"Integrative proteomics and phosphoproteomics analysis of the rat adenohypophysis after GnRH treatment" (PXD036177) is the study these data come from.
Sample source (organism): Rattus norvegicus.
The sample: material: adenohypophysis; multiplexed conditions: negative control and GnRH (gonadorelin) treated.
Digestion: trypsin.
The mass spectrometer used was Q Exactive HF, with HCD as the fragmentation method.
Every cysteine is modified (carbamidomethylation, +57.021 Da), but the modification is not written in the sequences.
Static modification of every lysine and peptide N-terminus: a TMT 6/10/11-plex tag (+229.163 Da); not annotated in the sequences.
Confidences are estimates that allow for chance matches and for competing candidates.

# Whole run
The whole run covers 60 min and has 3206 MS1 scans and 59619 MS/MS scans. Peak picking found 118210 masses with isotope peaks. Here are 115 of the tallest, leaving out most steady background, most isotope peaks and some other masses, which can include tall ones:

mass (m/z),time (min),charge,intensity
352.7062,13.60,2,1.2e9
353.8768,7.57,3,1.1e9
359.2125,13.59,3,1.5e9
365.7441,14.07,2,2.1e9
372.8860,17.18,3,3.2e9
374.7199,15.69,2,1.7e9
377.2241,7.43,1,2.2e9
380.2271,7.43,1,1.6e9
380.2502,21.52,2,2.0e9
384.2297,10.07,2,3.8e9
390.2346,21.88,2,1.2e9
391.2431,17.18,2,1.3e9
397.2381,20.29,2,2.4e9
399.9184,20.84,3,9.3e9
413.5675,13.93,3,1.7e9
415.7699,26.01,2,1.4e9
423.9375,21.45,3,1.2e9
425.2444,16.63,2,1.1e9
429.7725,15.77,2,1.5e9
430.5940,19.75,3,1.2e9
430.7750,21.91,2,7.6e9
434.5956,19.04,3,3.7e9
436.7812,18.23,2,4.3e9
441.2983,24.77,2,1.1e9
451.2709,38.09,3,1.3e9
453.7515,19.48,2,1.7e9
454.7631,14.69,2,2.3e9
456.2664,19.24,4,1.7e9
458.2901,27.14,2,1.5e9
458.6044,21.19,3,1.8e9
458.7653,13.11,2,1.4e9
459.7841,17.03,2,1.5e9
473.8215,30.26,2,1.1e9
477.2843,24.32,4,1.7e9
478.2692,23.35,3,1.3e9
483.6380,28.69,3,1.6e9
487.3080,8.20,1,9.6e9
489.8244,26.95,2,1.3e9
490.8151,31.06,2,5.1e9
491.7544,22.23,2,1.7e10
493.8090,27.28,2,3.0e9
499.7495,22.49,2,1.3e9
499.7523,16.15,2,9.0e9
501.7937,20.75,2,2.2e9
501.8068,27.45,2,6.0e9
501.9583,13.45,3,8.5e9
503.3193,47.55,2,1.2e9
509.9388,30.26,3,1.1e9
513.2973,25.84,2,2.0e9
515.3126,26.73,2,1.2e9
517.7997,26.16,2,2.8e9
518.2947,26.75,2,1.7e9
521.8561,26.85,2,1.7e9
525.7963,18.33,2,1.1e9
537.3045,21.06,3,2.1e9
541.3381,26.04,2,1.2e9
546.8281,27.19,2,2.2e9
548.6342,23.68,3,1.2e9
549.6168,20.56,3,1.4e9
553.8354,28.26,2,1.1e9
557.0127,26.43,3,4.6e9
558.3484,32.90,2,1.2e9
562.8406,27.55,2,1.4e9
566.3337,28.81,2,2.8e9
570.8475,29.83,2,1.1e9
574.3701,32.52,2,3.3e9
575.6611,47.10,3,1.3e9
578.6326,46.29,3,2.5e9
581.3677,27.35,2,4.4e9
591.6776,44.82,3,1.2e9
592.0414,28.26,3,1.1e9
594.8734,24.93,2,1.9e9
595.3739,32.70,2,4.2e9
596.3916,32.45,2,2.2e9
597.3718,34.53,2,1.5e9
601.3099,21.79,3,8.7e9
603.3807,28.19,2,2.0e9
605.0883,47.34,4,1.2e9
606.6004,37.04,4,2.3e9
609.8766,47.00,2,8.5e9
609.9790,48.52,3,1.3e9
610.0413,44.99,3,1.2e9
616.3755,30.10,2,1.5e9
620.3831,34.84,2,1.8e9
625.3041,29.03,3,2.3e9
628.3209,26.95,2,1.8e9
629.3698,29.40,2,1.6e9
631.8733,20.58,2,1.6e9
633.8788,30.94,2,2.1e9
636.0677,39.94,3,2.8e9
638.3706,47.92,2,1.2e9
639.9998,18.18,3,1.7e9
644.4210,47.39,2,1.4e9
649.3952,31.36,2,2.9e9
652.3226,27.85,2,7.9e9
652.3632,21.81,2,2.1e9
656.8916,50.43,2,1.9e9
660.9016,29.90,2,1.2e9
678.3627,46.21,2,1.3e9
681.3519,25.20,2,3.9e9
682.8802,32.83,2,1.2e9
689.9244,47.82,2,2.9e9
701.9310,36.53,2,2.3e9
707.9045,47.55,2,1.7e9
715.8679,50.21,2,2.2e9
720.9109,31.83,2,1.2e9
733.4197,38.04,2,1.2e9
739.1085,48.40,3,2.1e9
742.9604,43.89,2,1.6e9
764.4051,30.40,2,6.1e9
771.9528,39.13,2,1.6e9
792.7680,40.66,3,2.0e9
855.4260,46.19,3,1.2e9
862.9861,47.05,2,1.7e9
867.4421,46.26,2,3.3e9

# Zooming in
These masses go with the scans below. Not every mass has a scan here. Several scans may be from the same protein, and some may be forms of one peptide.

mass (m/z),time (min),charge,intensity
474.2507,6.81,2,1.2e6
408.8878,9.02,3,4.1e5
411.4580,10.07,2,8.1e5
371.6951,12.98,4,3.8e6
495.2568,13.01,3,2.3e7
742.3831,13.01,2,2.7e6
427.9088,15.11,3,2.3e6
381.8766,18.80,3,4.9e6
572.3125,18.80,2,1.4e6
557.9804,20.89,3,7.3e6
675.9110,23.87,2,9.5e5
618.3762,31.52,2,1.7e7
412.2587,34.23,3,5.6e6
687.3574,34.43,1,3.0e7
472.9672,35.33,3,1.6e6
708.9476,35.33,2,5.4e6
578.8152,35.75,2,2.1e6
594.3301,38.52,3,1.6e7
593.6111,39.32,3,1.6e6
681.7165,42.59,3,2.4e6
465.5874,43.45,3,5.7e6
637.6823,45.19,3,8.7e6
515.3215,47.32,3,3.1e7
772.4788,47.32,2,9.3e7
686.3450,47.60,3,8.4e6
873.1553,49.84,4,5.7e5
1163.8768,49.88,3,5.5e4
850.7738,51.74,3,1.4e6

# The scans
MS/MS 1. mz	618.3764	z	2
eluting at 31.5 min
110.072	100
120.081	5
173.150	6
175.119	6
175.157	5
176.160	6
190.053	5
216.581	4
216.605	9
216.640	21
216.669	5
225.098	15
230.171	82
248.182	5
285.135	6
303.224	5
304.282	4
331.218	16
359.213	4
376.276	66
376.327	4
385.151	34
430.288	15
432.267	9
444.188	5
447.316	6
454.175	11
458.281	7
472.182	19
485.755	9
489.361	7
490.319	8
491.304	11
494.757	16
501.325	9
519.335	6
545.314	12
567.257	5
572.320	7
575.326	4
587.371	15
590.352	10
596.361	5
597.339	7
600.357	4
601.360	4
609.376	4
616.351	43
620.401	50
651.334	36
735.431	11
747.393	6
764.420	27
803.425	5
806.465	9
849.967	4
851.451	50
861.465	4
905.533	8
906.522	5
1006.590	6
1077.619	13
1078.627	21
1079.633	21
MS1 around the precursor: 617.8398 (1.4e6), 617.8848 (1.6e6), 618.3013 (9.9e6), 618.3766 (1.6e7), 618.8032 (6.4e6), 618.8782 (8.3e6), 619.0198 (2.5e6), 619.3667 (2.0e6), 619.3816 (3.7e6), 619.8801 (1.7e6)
Marked peaks:
230.171 whole tag
303.224 a1
331.218 b1
376.276 y1
430.288 b2
489.361 y2
501.325 b3
609.376 precursor-H2O++
616.351 b4
620.401 y3
735.431 y4
747.393 b5
806.465 y5
905.533 y6
Proposed peptides:
1. TVAN(deam)MIK 99%

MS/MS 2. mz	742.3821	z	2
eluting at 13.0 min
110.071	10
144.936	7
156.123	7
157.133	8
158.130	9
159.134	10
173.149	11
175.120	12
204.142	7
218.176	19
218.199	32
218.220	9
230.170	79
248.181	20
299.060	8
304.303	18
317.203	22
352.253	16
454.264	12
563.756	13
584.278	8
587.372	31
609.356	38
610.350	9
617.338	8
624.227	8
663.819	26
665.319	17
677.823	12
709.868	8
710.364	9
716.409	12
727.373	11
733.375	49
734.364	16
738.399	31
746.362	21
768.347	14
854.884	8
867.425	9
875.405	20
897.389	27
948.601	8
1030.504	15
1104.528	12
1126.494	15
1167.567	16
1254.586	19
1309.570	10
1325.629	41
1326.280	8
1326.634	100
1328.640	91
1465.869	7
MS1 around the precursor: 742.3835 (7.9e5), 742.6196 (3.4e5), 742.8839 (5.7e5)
Marked peaks:
110.071 immonium H
230.170 whole tag
317.203 b1
454.264 b2
584.278 y8++
587.372 y4
733.375 precursor-H2O++
738.399 y5
746.362 b4
867.425 y6
897.389 b5
1030.504 y7
1167.567 y8
Proposed peptides:
1. SHYEEGPGK, carrying a sodium ion in place of a proton (+21.982 Da) at an undetermined site 90%

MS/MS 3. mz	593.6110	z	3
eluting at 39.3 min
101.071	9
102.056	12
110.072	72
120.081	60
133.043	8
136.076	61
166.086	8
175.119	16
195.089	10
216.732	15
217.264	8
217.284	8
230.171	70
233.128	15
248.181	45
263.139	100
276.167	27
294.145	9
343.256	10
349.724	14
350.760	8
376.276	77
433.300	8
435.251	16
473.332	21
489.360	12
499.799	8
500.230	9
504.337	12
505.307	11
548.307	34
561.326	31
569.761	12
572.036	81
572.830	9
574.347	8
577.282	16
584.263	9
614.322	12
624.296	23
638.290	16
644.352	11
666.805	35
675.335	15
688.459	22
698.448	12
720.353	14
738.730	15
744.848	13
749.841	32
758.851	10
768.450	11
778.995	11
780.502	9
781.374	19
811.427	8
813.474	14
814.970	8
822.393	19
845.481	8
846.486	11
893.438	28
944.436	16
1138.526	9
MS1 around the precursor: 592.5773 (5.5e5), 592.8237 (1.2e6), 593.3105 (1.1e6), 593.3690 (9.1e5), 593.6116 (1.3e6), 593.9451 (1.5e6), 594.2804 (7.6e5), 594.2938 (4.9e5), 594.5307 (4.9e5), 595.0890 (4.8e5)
Marked peaks:
102.056 immonium E
110.072 immonium H
120.081 immonium F
136.076 immonium Y
166.086 y1
230.171 whole tag
263.139 y2
569.761 b8++
577.282 b3
638.290 b9++
666.805 b10++
749.841 b12-H2O++
758.851 b12++
781.374 b5
944.436 b6
1138.526 b8
Proposed peptides:
1. ESMFGYHGHGPSPF 99%

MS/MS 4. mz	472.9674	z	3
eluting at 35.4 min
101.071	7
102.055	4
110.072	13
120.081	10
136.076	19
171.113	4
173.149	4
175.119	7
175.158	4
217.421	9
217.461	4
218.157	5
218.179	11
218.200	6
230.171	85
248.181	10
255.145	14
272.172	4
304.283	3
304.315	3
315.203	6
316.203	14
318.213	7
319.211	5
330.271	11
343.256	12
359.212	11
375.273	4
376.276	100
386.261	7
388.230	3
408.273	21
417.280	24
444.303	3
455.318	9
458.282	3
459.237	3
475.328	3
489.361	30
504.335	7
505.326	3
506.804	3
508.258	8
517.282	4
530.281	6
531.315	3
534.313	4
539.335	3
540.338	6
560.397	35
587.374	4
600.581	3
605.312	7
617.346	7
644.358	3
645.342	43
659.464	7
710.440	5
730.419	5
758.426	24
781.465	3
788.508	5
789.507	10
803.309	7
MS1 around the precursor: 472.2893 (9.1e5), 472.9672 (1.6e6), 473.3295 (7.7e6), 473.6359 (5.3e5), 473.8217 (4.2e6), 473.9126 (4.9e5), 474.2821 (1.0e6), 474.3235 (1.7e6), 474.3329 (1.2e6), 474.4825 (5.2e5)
Marked peaks:
101.071 immonium Q
102.055 immonium E
230.171 whole tag
359.212 b1
376.276 y1
489.361 y2
517.282 b3
560.397 y3
617.346 a4
645.342 b4
659.464 y4
758.426 b5
Proposed peptides:
1. ETGQIVAIK 99%

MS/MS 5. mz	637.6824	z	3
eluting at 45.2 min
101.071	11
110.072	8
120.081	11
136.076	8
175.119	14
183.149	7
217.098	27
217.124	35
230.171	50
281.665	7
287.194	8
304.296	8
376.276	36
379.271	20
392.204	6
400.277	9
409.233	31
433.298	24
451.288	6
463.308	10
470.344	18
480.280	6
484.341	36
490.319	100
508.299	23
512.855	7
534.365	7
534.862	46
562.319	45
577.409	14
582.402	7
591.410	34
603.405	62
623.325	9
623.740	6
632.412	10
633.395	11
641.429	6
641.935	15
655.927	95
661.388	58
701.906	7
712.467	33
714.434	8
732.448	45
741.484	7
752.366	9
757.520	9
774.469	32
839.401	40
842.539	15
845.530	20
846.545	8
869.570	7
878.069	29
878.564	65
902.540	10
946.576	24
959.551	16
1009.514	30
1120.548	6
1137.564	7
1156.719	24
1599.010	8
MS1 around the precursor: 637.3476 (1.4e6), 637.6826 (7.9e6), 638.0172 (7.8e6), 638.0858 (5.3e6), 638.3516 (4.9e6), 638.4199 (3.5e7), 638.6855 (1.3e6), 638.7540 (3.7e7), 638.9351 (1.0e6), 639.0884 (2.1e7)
Marked peaks:
101.071 immonium Q
110.072 immonium H
120.081 immonium F
175.119 y1
230.171 whole tag
287.194 b1
392.204 y3-NH3
409.233 y3
508.299 y4
562.319 b3
623.325 y5
633.395 a4
661.388 b4
752.366 y6
774.469 b5
839.401 y7
959.551 b7
1009.514 y9
1120.548 y10-NH3
1137.564 y10
Proposed peptides:
1. GFQVLQGISEDVPHR 99%

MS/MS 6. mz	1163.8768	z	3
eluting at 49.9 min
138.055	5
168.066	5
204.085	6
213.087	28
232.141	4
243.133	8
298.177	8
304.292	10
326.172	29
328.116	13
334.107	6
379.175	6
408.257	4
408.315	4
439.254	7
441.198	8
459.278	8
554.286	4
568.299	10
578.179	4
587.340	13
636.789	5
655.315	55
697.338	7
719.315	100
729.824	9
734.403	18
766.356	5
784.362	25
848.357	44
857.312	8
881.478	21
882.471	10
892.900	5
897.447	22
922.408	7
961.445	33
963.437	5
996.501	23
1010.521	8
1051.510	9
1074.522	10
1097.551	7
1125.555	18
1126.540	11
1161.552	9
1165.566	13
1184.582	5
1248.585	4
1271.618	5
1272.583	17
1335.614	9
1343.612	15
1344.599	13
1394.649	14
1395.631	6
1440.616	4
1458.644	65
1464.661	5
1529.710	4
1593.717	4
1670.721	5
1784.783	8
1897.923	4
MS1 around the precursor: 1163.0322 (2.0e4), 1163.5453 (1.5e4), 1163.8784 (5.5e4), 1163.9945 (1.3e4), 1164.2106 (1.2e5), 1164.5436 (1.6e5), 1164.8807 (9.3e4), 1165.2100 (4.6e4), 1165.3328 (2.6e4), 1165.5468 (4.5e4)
Marked peaks:
213.087 int(DP)
232.141 y2
243.133 int(LE)
326.172 int(PDL)
328.116 int(DPD)
334.107 int(M(ox)AD)
379.175 y3
439.254 int(PDLL)
441.198 int(DPDL)
459.278 b2
568.299 int(PDLLE)
587.340 b3
655.315 y6-CH4SO
697.338 int(PDLLEE)
719.315 y6
734.403 b4
784.362 y7-CH4SO
848.357 y7
881.478 b5
897.447 y8-CH4SO
961.445 y8
996.501 b6
1010.521 y9-CH4SO
1074.522 y9
1097.551 a7
1125.555 b7
1161.552 y10
1248.585 y11
1271.618 y12-CH4SO
1272.583 b8
1335.614 y12
1343.612 b9
1394.649 b10-CH4SO
1440.616 b10-H2O
1458.644 b10
1464.661 y13
1529.710 y14-CH4SO
1593.717 y14
1670.721 b12
Proposed peptides:
1. TQQFFDEM(ox)ADPDLLEESSSLLEPNEM(ox)GR 90%

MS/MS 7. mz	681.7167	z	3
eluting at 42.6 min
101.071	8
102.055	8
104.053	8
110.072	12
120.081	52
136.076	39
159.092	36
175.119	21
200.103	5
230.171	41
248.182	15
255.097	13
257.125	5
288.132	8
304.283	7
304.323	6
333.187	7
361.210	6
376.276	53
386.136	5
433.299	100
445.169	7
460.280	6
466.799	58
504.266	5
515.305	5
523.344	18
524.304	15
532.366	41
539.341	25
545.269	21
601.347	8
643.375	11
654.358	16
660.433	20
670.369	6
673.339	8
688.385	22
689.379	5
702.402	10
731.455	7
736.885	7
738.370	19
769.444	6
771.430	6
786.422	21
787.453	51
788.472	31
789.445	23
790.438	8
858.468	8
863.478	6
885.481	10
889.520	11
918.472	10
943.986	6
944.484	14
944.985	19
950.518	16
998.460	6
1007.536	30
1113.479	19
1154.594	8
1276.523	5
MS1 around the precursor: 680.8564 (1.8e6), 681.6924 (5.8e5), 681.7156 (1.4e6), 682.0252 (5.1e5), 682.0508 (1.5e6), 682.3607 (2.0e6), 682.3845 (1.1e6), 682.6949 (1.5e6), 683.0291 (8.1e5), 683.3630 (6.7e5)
Marked peaks:
101.071 immonium Q
120.081 immonium F
136.076 immonium Y
200.103 int(AQ)
230.171 whole tag
257.125 int(GAQ)
376.276 y1
433.299 y2
532.366 y3
601.347 b4
660.433 y4
670.369 b5-H2O
688.385 b5
731.455 y5
769.444 b6-H2O
787.453 b6
788.472 y6
889.520 y7
950.518 b7
1007.536 b8
1154.594 b9
Proposed peptides:
1. VSANSVYGFTGAQVGK 99%

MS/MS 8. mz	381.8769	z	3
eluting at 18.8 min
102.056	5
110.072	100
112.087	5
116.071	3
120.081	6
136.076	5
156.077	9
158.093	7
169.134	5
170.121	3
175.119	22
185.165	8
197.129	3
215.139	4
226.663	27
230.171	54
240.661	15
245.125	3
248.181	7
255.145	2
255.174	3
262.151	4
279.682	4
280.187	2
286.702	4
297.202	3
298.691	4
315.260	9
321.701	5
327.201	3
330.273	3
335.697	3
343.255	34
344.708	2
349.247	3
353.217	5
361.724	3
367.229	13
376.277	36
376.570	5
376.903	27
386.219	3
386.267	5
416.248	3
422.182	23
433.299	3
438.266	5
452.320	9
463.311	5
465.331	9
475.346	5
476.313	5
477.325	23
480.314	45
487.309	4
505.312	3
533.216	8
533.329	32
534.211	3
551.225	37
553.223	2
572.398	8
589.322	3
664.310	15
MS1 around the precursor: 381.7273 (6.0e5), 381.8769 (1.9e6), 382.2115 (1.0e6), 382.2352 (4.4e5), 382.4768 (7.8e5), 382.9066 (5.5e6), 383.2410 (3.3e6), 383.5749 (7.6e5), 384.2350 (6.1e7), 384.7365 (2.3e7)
Marked peaks:
102.056 immonium E
110.072 immonium H
112.087 immonium R-NH3
158.093 y1-NH3
175.119 y1
230.171 whole tag
240.661 b2++
245.125 y2-NH3
262.151 y2
297.202 b3++
315.260 a1
343.255 b1
361.724 b4++
422.182 y3
452.320 a2
480.314 b2
533.216 y4-H2O
551.225 y4
664.310 y5
Proposed peptides:
1. LHLECSR 99%

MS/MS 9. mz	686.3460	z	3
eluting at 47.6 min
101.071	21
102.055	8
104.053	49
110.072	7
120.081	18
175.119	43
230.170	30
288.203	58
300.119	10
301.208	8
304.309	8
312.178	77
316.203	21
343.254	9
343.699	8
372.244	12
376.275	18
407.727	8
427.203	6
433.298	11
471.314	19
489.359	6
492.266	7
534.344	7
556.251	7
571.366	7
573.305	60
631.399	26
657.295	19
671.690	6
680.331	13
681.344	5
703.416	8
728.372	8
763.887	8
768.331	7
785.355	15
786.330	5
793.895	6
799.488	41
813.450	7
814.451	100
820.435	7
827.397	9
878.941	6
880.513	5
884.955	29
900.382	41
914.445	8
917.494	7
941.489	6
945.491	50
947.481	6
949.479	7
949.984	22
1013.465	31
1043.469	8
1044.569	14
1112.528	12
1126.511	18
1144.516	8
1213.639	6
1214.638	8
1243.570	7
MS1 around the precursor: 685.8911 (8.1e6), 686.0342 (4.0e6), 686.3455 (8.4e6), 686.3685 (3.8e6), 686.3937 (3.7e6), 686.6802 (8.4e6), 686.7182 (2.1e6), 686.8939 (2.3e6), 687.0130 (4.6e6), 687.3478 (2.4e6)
Marked peaks:
101.071 immonium Q
102.055 immonium E
104.053 immonium M
110.072 immonium H
175.119 y1
230.170 whole tag
312.178 y2
343.254 b1
427.203 y3
556.251 y4
573.305 b3
657.295 y5
768.331 y6-NH3
785.355 y6
814.451 b5
900.382 y7
917.494 a6
945.491 b6
1013.465 y8
1044.569 b7
1112.528 y9
1243.570 y10
Proposed peptides:
1. IDDLQMVLN(deam)QTEDHR 95%

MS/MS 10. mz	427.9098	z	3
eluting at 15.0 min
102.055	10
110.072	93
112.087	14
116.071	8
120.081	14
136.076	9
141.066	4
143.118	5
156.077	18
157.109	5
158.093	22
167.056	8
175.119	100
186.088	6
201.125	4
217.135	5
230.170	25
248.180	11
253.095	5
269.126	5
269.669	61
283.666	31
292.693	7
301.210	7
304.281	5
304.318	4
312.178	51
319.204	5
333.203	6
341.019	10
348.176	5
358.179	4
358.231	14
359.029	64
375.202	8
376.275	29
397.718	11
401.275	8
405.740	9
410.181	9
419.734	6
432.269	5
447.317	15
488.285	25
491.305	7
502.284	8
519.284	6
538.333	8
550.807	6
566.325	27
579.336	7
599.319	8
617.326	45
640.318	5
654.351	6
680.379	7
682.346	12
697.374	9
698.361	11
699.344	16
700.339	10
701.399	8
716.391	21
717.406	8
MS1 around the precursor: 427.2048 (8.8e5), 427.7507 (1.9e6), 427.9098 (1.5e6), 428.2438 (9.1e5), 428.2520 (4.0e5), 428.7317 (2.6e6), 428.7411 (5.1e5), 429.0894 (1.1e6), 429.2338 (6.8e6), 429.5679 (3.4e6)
Marked peaks:
102.055 immonium E
110.072 immonium H
112.087 immonium R-NH3
157.109 y1-H2O
158.093 y1-NH3
175.119 y1
230.170 whole tag
283.666 b3++
333.203 b4++
358.179 y3-NH3
358.231 b1
375.202 y3
397.718 b5++
401.275 a2
488.285 y4
538.333 a3
566.325 b3
599.319 y5-H2O
617.326 y5
716.391 y6
Proposed peptides:
1. QAHVELAER 99%

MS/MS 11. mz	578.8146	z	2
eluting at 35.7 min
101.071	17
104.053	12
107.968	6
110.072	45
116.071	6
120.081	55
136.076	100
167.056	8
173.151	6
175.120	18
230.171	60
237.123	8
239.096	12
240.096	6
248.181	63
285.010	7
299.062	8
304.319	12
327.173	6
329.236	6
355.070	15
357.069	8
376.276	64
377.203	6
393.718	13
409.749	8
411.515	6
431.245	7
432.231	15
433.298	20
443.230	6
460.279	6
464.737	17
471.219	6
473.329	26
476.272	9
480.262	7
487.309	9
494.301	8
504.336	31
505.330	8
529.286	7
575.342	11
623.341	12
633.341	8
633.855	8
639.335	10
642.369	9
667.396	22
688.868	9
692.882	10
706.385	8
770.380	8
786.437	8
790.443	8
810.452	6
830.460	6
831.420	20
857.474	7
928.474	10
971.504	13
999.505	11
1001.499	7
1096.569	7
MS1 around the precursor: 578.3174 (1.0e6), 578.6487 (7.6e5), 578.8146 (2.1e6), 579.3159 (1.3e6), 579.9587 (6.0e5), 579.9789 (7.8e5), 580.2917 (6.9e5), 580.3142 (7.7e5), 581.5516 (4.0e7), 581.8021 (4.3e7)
Marked peaks: nothing assigned
Proposed peptides: none found

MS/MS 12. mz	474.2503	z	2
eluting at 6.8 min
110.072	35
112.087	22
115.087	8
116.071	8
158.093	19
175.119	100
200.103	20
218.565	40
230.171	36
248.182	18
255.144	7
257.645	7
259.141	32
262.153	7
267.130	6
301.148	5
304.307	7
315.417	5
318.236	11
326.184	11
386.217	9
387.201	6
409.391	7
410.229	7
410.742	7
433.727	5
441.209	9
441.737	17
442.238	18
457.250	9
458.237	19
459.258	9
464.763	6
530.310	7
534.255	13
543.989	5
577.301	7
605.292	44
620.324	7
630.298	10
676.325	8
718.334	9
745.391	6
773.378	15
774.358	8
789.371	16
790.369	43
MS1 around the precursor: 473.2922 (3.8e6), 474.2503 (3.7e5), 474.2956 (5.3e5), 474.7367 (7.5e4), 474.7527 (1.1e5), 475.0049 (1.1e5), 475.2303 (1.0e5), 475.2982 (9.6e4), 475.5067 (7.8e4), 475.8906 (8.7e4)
Marked peaks: nothing assigned
Proposed peptides: no peptide assigned

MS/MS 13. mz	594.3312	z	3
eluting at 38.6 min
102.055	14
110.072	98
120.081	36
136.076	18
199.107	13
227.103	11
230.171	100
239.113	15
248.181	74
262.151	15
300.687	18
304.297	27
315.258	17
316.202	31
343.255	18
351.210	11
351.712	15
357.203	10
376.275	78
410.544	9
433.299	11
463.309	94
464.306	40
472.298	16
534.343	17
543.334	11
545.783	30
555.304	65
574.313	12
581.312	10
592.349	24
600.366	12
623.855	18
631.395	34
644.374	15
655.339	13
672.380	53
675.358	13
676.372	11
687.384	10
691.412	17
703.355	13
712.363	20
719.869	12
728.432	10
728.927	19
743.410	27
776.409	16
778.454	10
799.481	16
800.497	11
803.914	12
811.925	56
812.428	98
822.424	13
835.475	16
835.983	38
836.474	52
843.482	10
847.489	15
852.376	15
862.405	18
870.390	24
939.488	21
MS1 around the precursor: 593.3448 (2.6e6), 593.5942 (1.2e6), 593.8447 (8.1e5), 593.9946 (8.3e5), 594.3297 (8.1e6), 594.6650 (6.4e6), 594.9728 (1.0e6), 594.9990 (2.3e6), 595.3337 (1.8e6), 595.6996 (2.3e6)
Marked peaks:
102.055 immonium E
230.171 whole tag
315.258 a1
343.255 b1
376.275 y1
472.298 b2
543.334 b3
555.304 y8++
592.349 y3
655.339 y10++
672.380 b4
691.412 y4
719.869 y11++
743.410 b5
939.488 y6
Proposed peptides:
1. LEAEAVPEVSEK with a sodium ion in place of a proton (+21.982 Da); the site is not settled 90%

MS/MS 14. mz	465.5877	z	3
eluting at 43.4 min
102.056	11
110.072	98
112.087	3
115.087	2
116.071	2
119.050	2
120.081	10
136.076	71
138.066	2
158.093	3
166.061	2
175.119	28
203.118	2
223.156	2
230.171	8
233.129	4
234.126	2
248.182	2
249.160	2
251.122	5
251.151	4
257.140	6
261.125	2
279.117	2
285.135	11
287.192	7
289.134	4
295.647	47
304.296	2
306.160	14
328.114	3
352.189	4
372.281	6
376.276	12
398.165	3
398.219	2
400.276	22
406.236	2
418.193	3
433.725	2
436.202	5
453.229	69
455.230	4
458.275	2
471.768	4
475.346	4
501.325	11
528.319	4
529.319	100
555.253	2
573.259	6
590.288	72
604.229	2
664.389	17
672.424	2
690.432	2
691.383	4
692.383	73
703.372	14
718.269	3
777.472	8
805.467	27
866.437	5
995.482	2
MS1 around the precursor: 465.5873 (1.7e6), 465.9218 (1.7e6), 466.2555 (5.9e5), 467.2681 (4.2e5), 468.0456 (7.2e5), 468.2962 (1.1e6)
Marked peaks:
102.056 immonium E
110.072 immonium H
112.087 immonium R-NH3
120.081 immonium F
136.076 immonium Y
158.093 y1-NH3
175.119 y1
223.156 int(LH-CO)
230.171 whole tag
251.122 int(FM-CO)
251.151 int(LH)
257.140 int(HF-CO)
279.117 int(FM)
285.135 int(HF)
287.192 b1
289.134 y2-NH3
295.647 y4++
306.160 y2
352.189 y5++
372.281 a2
398.219 int(LHF)
400.276 b2
433.725 y6++
436.202 y3-NH3
453.229 y3
471.768 b6++
501.325 a3
529.319 b3
573.259 y4-NH3
590.288 y4
664.389 a4
692.383 b4
703.372 y5
777.472 a5
805.467 b5
866.437 y6
995.482 y7
Proposed peptides:
1. GLEYLHFMR 99%

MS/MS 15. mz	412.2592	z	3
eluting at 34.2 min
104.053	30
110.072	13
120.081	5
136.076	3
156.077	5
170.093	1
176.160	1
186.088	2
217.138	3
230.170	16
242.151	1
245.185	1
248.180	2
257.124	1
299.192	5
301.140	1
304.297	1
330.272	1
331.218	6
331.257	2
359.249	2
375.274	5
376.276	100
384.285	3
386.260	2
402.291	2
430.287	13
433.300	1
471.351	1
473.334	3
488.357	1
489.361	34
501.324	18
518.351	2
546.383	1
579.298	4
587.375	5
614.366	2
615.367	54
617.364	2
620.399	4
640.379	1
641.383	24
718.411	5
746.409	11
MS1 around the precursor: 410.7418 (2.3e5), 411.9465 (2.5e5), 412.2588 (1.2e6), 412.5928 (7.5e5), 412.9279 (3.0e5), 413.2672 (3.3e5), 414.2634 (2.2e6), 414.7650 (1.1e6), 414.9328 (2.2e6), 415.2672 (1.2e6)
Relative to scan 1, this peptide measures about 0.98 Da lighter. Recurring here: that scan's b1, b2, b3, y1, y2 and y3. Moved by the same mass: that scan's b4 to 615.367, b5 to 746.409.
Marked peaks:
104.053 immonium M
186.088 int(AN)
230.170 whole tag
245.185 y2++
331.218 b1
359.249 y1-NH3
376.276 y1
402.291 a2
430.287 b2
471.351 y2-H2O
473.334 a3
489.361 y2
501.324 b3
587.375 a4
615.367 b4
620.399 y3
718.411 a5
746.409 b5
Proposed peptides:
1. TVANMIK 99%

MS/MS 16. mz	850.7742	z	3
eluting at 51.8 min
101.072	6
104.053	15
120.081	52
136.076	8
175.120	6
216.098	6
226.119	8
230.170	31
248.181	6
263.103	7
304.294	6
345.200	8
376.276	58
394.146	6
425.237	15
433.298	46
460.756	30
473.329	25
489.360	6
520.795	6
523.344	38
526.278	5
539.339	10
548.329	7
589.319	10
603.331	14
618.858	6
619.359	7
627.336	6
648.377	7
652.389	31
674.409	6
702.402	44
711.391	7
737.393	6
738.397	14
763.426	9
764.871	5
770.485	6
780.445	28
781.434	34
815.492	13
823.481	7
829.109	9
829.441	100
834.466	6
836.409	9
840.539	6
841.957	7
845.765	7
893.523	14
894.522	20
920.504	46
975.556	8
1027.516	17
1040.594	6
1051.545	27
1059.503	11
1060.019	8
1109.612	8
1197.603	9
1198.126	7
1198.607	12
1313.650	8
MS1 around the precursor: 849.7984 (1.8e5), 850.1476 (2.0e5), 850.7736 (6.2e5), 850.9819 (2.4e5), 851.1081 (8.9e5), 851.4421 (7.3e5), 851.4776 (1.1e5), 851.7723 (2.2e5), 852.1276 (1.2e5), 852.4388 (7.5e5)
Marked peaks: nothing assigned
Proposed peptides: no peptide assigned

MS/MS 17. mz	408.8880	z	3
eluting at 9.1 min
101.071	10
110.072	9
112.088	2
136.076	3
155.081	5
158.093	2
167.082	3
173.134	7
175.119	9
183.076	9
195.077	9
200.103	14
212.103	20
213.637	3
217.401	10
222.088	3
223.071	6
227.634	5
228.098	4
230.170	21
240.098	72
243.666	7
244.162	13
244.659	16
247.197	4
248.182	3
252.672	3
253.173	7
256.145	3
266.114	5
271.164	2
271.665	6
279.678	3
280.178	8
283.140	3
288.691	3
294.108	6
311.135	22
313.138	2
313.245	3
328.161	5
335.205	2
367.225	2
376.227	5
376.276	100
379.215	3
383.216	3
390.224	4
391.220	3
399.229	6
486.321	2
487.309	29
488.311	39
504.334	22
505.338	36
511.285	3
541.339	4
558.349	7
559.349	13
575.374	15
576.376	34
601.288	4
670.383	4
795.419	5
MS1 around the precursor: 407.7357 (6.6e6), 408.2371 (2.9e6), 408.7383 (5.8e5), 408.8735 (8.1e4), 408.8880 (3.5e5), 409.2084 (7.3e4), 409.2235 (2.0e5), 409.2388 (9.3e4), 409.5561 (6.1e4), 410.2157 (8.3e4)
Marked peaks:
110.072 immonium H
112.088 immonium R-NH3
158.093 y1-NH3
175.119 y1
227.634 b2++
230.170 whole tag
256.145 b3++
383.216 y3
511.285 b3
601.288 y5
Proposed peptides:
1. SHGLSMAHR 90%

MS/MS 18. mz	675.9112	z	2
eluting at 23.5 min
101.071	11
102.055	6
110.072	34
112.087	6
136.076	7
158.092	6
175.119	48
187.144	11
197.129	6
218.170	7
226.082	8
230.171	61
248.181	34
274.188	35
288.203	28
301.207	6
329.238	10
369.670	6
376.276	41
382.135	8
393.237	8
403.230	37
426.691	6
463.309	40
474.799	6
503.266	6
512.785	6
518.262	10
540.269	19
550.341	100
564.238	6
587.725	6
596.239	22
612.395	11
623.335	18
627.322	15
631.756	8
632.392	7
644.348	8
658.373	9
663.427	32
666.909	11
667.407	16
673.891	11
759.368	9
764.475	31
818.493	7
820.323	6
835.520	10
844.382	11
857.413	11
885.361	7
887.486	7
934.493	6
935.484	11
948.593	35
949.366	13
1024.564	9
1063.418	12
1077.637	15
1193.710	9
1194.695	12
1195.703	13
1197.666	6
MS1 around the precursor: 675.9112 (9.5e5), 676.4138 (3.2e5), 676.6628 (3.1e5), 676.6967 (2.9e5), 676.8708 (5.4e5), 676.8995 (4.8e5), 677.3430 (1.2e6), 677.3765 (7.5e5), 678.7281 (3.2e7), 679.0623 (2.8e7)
Marked peaks:
102.055 immonium E
112.087 immonium R-NH3
158.092 y1-NH3
175.119 y1
230.171 whole tag
274.188 y2
403.230 y3
474.799 b4++
518.262 y4
666.909 precursor-H2O++
667.407 precursor-H2O++ 13C
948.593 b4
1077.637 b5
Proposed peptides:
1. KFVN(deam)EVR 98%

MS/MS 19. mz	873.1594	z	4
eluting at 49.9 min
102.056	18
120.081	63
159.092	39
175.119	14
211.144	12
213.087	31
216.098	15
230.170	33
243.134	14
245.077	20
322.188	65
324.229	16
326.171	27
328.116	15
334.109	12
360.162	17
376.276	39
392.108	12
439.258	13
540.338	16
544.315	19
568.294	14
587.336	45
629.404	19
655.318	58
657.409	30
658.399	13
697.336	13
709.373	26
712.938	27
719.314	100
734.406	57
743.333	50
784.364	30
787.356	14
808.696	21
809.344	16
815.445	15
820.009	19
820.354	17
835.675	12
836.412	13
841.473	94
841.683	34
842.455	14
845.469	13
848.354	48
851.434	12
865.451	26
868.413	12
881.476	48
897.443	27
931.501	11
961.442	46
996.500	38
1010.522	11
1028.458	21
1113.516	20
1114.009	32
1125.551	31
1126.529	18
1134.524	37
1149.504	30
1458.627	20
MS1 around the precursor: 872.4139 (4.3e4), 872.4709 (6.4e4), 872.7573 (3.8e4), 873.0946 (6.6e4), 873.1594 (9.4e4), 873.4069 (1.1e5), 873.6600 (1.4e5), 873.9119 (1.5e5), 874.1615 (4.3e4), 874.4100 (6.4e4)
Same neutral mass as scan 6, at another charge and at about the same time. Shared peaks include that scan's b3, b4, b5, b6, b7, y6, y7 and y8.
Marked peaks:
102.056 immonium E
120.081 immonium F
175.119 y1
230.170 whole tag
326.171 int(PDL)
328.116 int(DPD)
334.109 int(M(ox)AD)
360.162 y6++
439.258 int(PDLL)
568.294 int(PDLLE)
587.336 b3
655.318 y6-CH4SO
719.314 y6
734.406 b4
784.364 y7-CH4SO
848.354 y7
881.476 b5
897.443 y8-CH4SO
961.442 y8
996.500 b6
1010.522 y9-CH4SO
1125.551 b7
Proposed peptides:
1. TQQFFDEM(ox)ADPDLLEESSSLLEPNEM(ox)GR 90%

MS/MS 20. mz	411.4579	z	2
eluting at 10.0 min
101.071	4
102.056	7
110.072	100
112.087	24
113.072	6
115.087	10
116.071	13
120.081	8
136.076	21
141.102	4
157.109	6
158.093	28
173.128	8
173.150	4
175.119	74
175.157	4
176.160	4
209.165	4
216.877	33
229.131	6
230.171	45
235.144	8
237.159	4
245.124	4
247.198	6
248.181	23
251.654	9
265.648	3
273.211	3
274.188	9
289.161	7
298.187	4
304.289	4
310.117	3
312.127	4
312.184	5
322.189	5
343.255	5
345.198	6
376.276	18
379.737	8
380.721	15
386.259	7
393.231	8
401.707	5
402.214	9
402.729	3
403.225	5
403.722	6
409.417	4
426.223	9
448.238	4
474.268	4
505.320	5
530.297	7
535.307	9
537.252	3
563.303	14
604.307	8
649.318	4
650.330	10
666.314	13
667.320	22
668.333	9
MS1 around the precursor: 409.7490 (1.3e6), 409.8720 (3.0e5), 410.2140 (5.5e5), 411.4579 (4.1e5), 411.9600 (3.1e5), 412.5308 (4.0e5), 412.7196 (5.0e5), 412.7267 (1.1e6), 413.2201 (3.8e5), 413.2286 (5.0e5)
Marked peaks: nothing assigned
Proposed peptides: no peptide assigned

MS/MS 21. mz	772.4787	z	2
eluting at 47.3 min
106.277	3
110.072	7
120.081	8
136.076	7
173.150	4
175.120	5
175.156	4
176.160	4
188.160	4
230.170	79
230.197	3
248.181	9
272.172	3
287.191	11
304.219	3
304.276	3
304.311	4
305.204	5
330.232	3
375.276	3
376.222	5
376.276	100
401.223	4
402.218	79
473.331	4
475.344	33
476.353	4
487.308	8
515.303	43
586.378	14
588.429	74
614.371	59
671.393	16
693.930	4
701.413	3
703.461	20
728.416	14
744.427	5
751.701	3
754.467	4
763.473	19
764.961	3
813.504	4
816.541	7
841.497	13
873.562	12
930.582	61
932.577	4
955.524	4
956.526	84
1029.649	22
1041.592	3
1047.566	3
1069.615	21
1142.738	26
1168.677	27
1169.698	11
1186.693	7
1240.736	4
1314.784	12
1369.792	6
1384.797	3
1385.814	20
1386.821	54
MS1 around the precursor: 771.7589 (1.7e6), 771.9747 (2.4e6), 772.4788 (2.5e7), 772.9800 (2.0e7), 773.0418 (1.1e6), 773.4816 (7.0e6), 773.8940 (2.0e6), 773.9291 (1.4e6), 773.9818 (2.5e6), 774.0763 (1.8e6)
Marked peaks:
230.170 whole tag
287.191 b1
376.276 y1
402.218 b2
475.344 y2
487.308 a3
515.303 b3
586.378 a4
588.429 y3
614.371 b4
671.393 b5
703.461 y4
728.416 b6
763.473 precursor-H2O++
813.504 a7
816.541 y5
841.497 b7
873.562 y6
930.582 y7
956.526 b8
1029.649 y8
1069.615 b9
1142.738 y9
1168.677 b10
1240.736 y10-NH3
Proposed peptides:
1. GDLVGGLDIVK 99%

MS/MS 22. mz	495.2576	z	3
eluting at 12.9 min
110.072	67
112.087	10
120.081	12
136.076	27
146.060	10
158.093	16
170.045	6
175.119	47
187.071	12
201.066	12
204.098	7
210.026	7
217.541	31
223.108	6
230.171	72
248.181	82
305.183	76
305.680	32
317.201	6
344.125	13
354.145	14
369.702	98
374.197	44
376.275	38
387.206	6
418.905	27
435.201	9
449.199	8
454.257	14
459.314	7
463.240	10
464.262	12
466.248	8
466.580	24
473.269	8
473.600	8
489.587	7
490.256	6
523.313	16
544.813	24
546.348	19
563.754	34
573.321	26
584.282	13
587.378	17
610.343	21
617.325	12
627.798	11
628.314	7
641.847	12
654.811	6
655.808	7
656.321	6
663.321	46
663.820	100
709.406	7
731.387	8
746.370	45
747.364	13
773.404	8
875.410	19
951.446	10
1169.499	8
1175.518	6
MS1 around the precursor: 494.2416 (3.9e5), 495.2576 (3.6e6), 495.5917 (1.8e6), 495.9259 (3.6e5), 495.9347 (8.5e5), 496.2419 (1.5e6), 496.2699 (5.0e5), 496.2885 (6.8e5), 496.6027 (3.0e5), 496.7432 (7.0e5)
Same neutral mass as scan 2, at another charge and at about the same time. The peaks in common include scan 2's b1, b2, b4, y4 and y8++.
Marked peaks:
110.072 immonium H
136.076 immonium Y
230.171 whole tag
317.201 b1
369.702 y5++
376.275 y1
449.199 b5++
454.257 b2
489.587 precursor-NH3+++
584.282 y8++
587.378 y4
617.325 b3
746.370 b4
Proposed peptides:
1. SHYEEGPGK with a sodium ion in place of a proton (+21.982 Da); the site is not settled 90%

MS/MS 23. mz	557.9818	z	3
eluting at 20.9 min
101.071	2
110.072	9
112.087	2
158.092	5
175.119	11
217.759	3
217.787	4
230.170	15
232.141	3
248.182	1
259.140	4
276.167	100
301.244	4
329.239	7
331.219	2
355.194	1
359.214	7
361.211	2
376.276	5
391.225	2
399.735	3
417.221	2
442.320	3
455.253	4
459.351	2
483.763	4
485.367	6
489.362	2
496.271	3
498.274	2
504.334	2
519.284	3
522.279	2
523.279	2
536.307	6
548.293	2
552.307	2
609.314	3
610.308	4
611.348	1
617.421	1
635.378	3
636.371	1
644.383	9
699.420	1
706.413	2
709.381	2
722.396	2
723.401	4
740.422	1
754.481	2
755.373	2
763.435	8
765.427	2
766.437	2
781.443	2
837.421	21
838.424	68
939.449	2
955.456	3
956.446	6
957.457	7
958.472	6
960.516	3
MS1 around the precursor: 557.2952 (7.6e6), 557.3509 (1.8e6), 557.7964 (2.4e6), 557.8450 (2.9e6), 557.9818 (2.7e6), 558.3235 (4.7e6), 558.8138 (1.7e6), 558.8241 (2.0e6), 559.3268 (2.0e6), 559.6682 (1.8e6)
Marked peaks:
101.071 immonium Q
110.072 immonium H
230.170 whole tag
376.276 y1
391.225 b5++
455.253 b6++
483.763 b7++
519.284 b8++
536.307 y2
552.307 precursor-NH3+++
635.378 y3
644.383 b4
706.413 y4
763.435 y5
781.443 b5
Proposed peptides:
1. SVIDHQGAVCK 90%

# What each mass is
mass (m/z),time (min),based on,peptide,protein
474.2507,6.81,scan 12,unknown,-
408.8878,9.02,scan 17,SHGLSMAHR,Ints6
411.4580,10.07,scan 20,unknown,-
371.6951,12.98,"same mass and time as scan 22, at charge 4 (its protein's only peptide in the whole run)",SHYEEGPGK with a sodium ion in place of a proton (+21.982 Da) (unlocalised),Cox7c (rests on one peptide)
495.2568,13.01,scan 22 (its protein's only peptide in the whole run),"SHYEEGPGK, carrying a sodium ion in place of a proton (+21.982 Da) at an undetermined site",Cox7c (rests on one peptide)
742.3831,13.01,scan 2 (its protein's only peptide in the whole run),"SHYEEGPGK, carrying a sodium ion in place of a proton (+21.982 Da) at an undetermined site",Cox7c (rests on one peptide)
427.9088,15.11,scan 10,QAHVELAER,Pold1
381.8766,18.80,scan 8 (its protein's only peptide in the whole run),LHLECSR,Orc3 (rests on one peptide)
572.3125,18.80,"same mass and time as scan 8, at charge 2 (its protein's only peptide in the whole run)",LHLECSR,Orc3 (rests on one peptide)
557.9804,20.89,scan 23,SVIDHQGAVCK,Pold1
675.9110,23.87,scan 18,KFVN(deam)EVR,Atp6v0a1
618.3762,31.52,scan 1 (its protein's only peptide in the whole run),TVAN(deam)MIK,Skp1 (rests on one peptide)
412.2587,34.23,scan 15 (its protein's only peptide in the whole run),TVANMIK,Skp1 (rests on one peptide)
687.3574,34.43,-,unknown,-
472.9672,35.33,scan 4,ETGQIVAIK,Stk4
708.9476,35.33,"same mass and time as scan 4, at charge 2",ETGQIVAIK,Stk4
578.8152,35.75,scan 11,unknown,-
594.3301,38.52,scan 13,"LEAEAVPEVSEK and a sodium ion in place of a proton (+21.982 Da), position not fixed by the fragments",Glrx3
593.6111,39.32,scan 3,ESMFGYHGHGPSPF,Pold1
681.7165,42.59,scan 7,VSANSVYGFTGAQVGK,a variant or close relative of Pold1
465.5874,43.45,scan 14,GLEYLHFMR,Stk4
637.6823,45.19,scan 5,GFQVLQGISEDVPHR,Ints6
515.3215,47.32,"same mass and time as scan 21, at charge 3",GDLVGGLDIVK,Glrx3
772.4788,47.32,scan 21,GDLVGGLDIVK,Glrx3
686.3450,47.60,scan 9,IDDLQMVLN(deam)QTEDHR,Atp6v0a1
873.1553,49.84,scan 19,TQQFFDEM(ox)ADPDLLEESSSLLEPNEM(ox)GR,Atp6v0a1
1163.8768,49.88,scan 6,TQQFFDEM(ox)ADPDLLEESSSLLEPNEM(ox)GR,Atp6v0a1
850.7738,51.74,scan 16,unknown,-

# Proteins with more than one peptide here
- Scans 3, 7, 10 and 23: 4 peptides of DNA polymerase delta catalytic subunit (Pold1, O54747) or of its close relatives.
- Scans 4 and 14: 2 peptides of Serine/threonine-protein kinase 4 (Stk4, A6JX59). These scans cover residues 51-59 and 136-144 of its 487 residues.
- Scans 5 and 17: 2 peptides of Integrator complex subunit 6 (Ints6, A0A8I6AP01). These scans cover residues 490-498 and 500-514 of its 883 residues.
- Scans 6, 9, 18 and 19: 3 peptides of V-type proton ATPase 116 kDa subunit a 1 (Atp6v0a1, P25286). These scans cover residues 50-56, 135-162 and 265-279 of its 838 residues.
- Scans 13 and 21: 2 peptides of Glutaredoxin-3 (Glrx3, Q9JLZ1). These scans cover residues 70-81 and 311-321 of its 337 residues.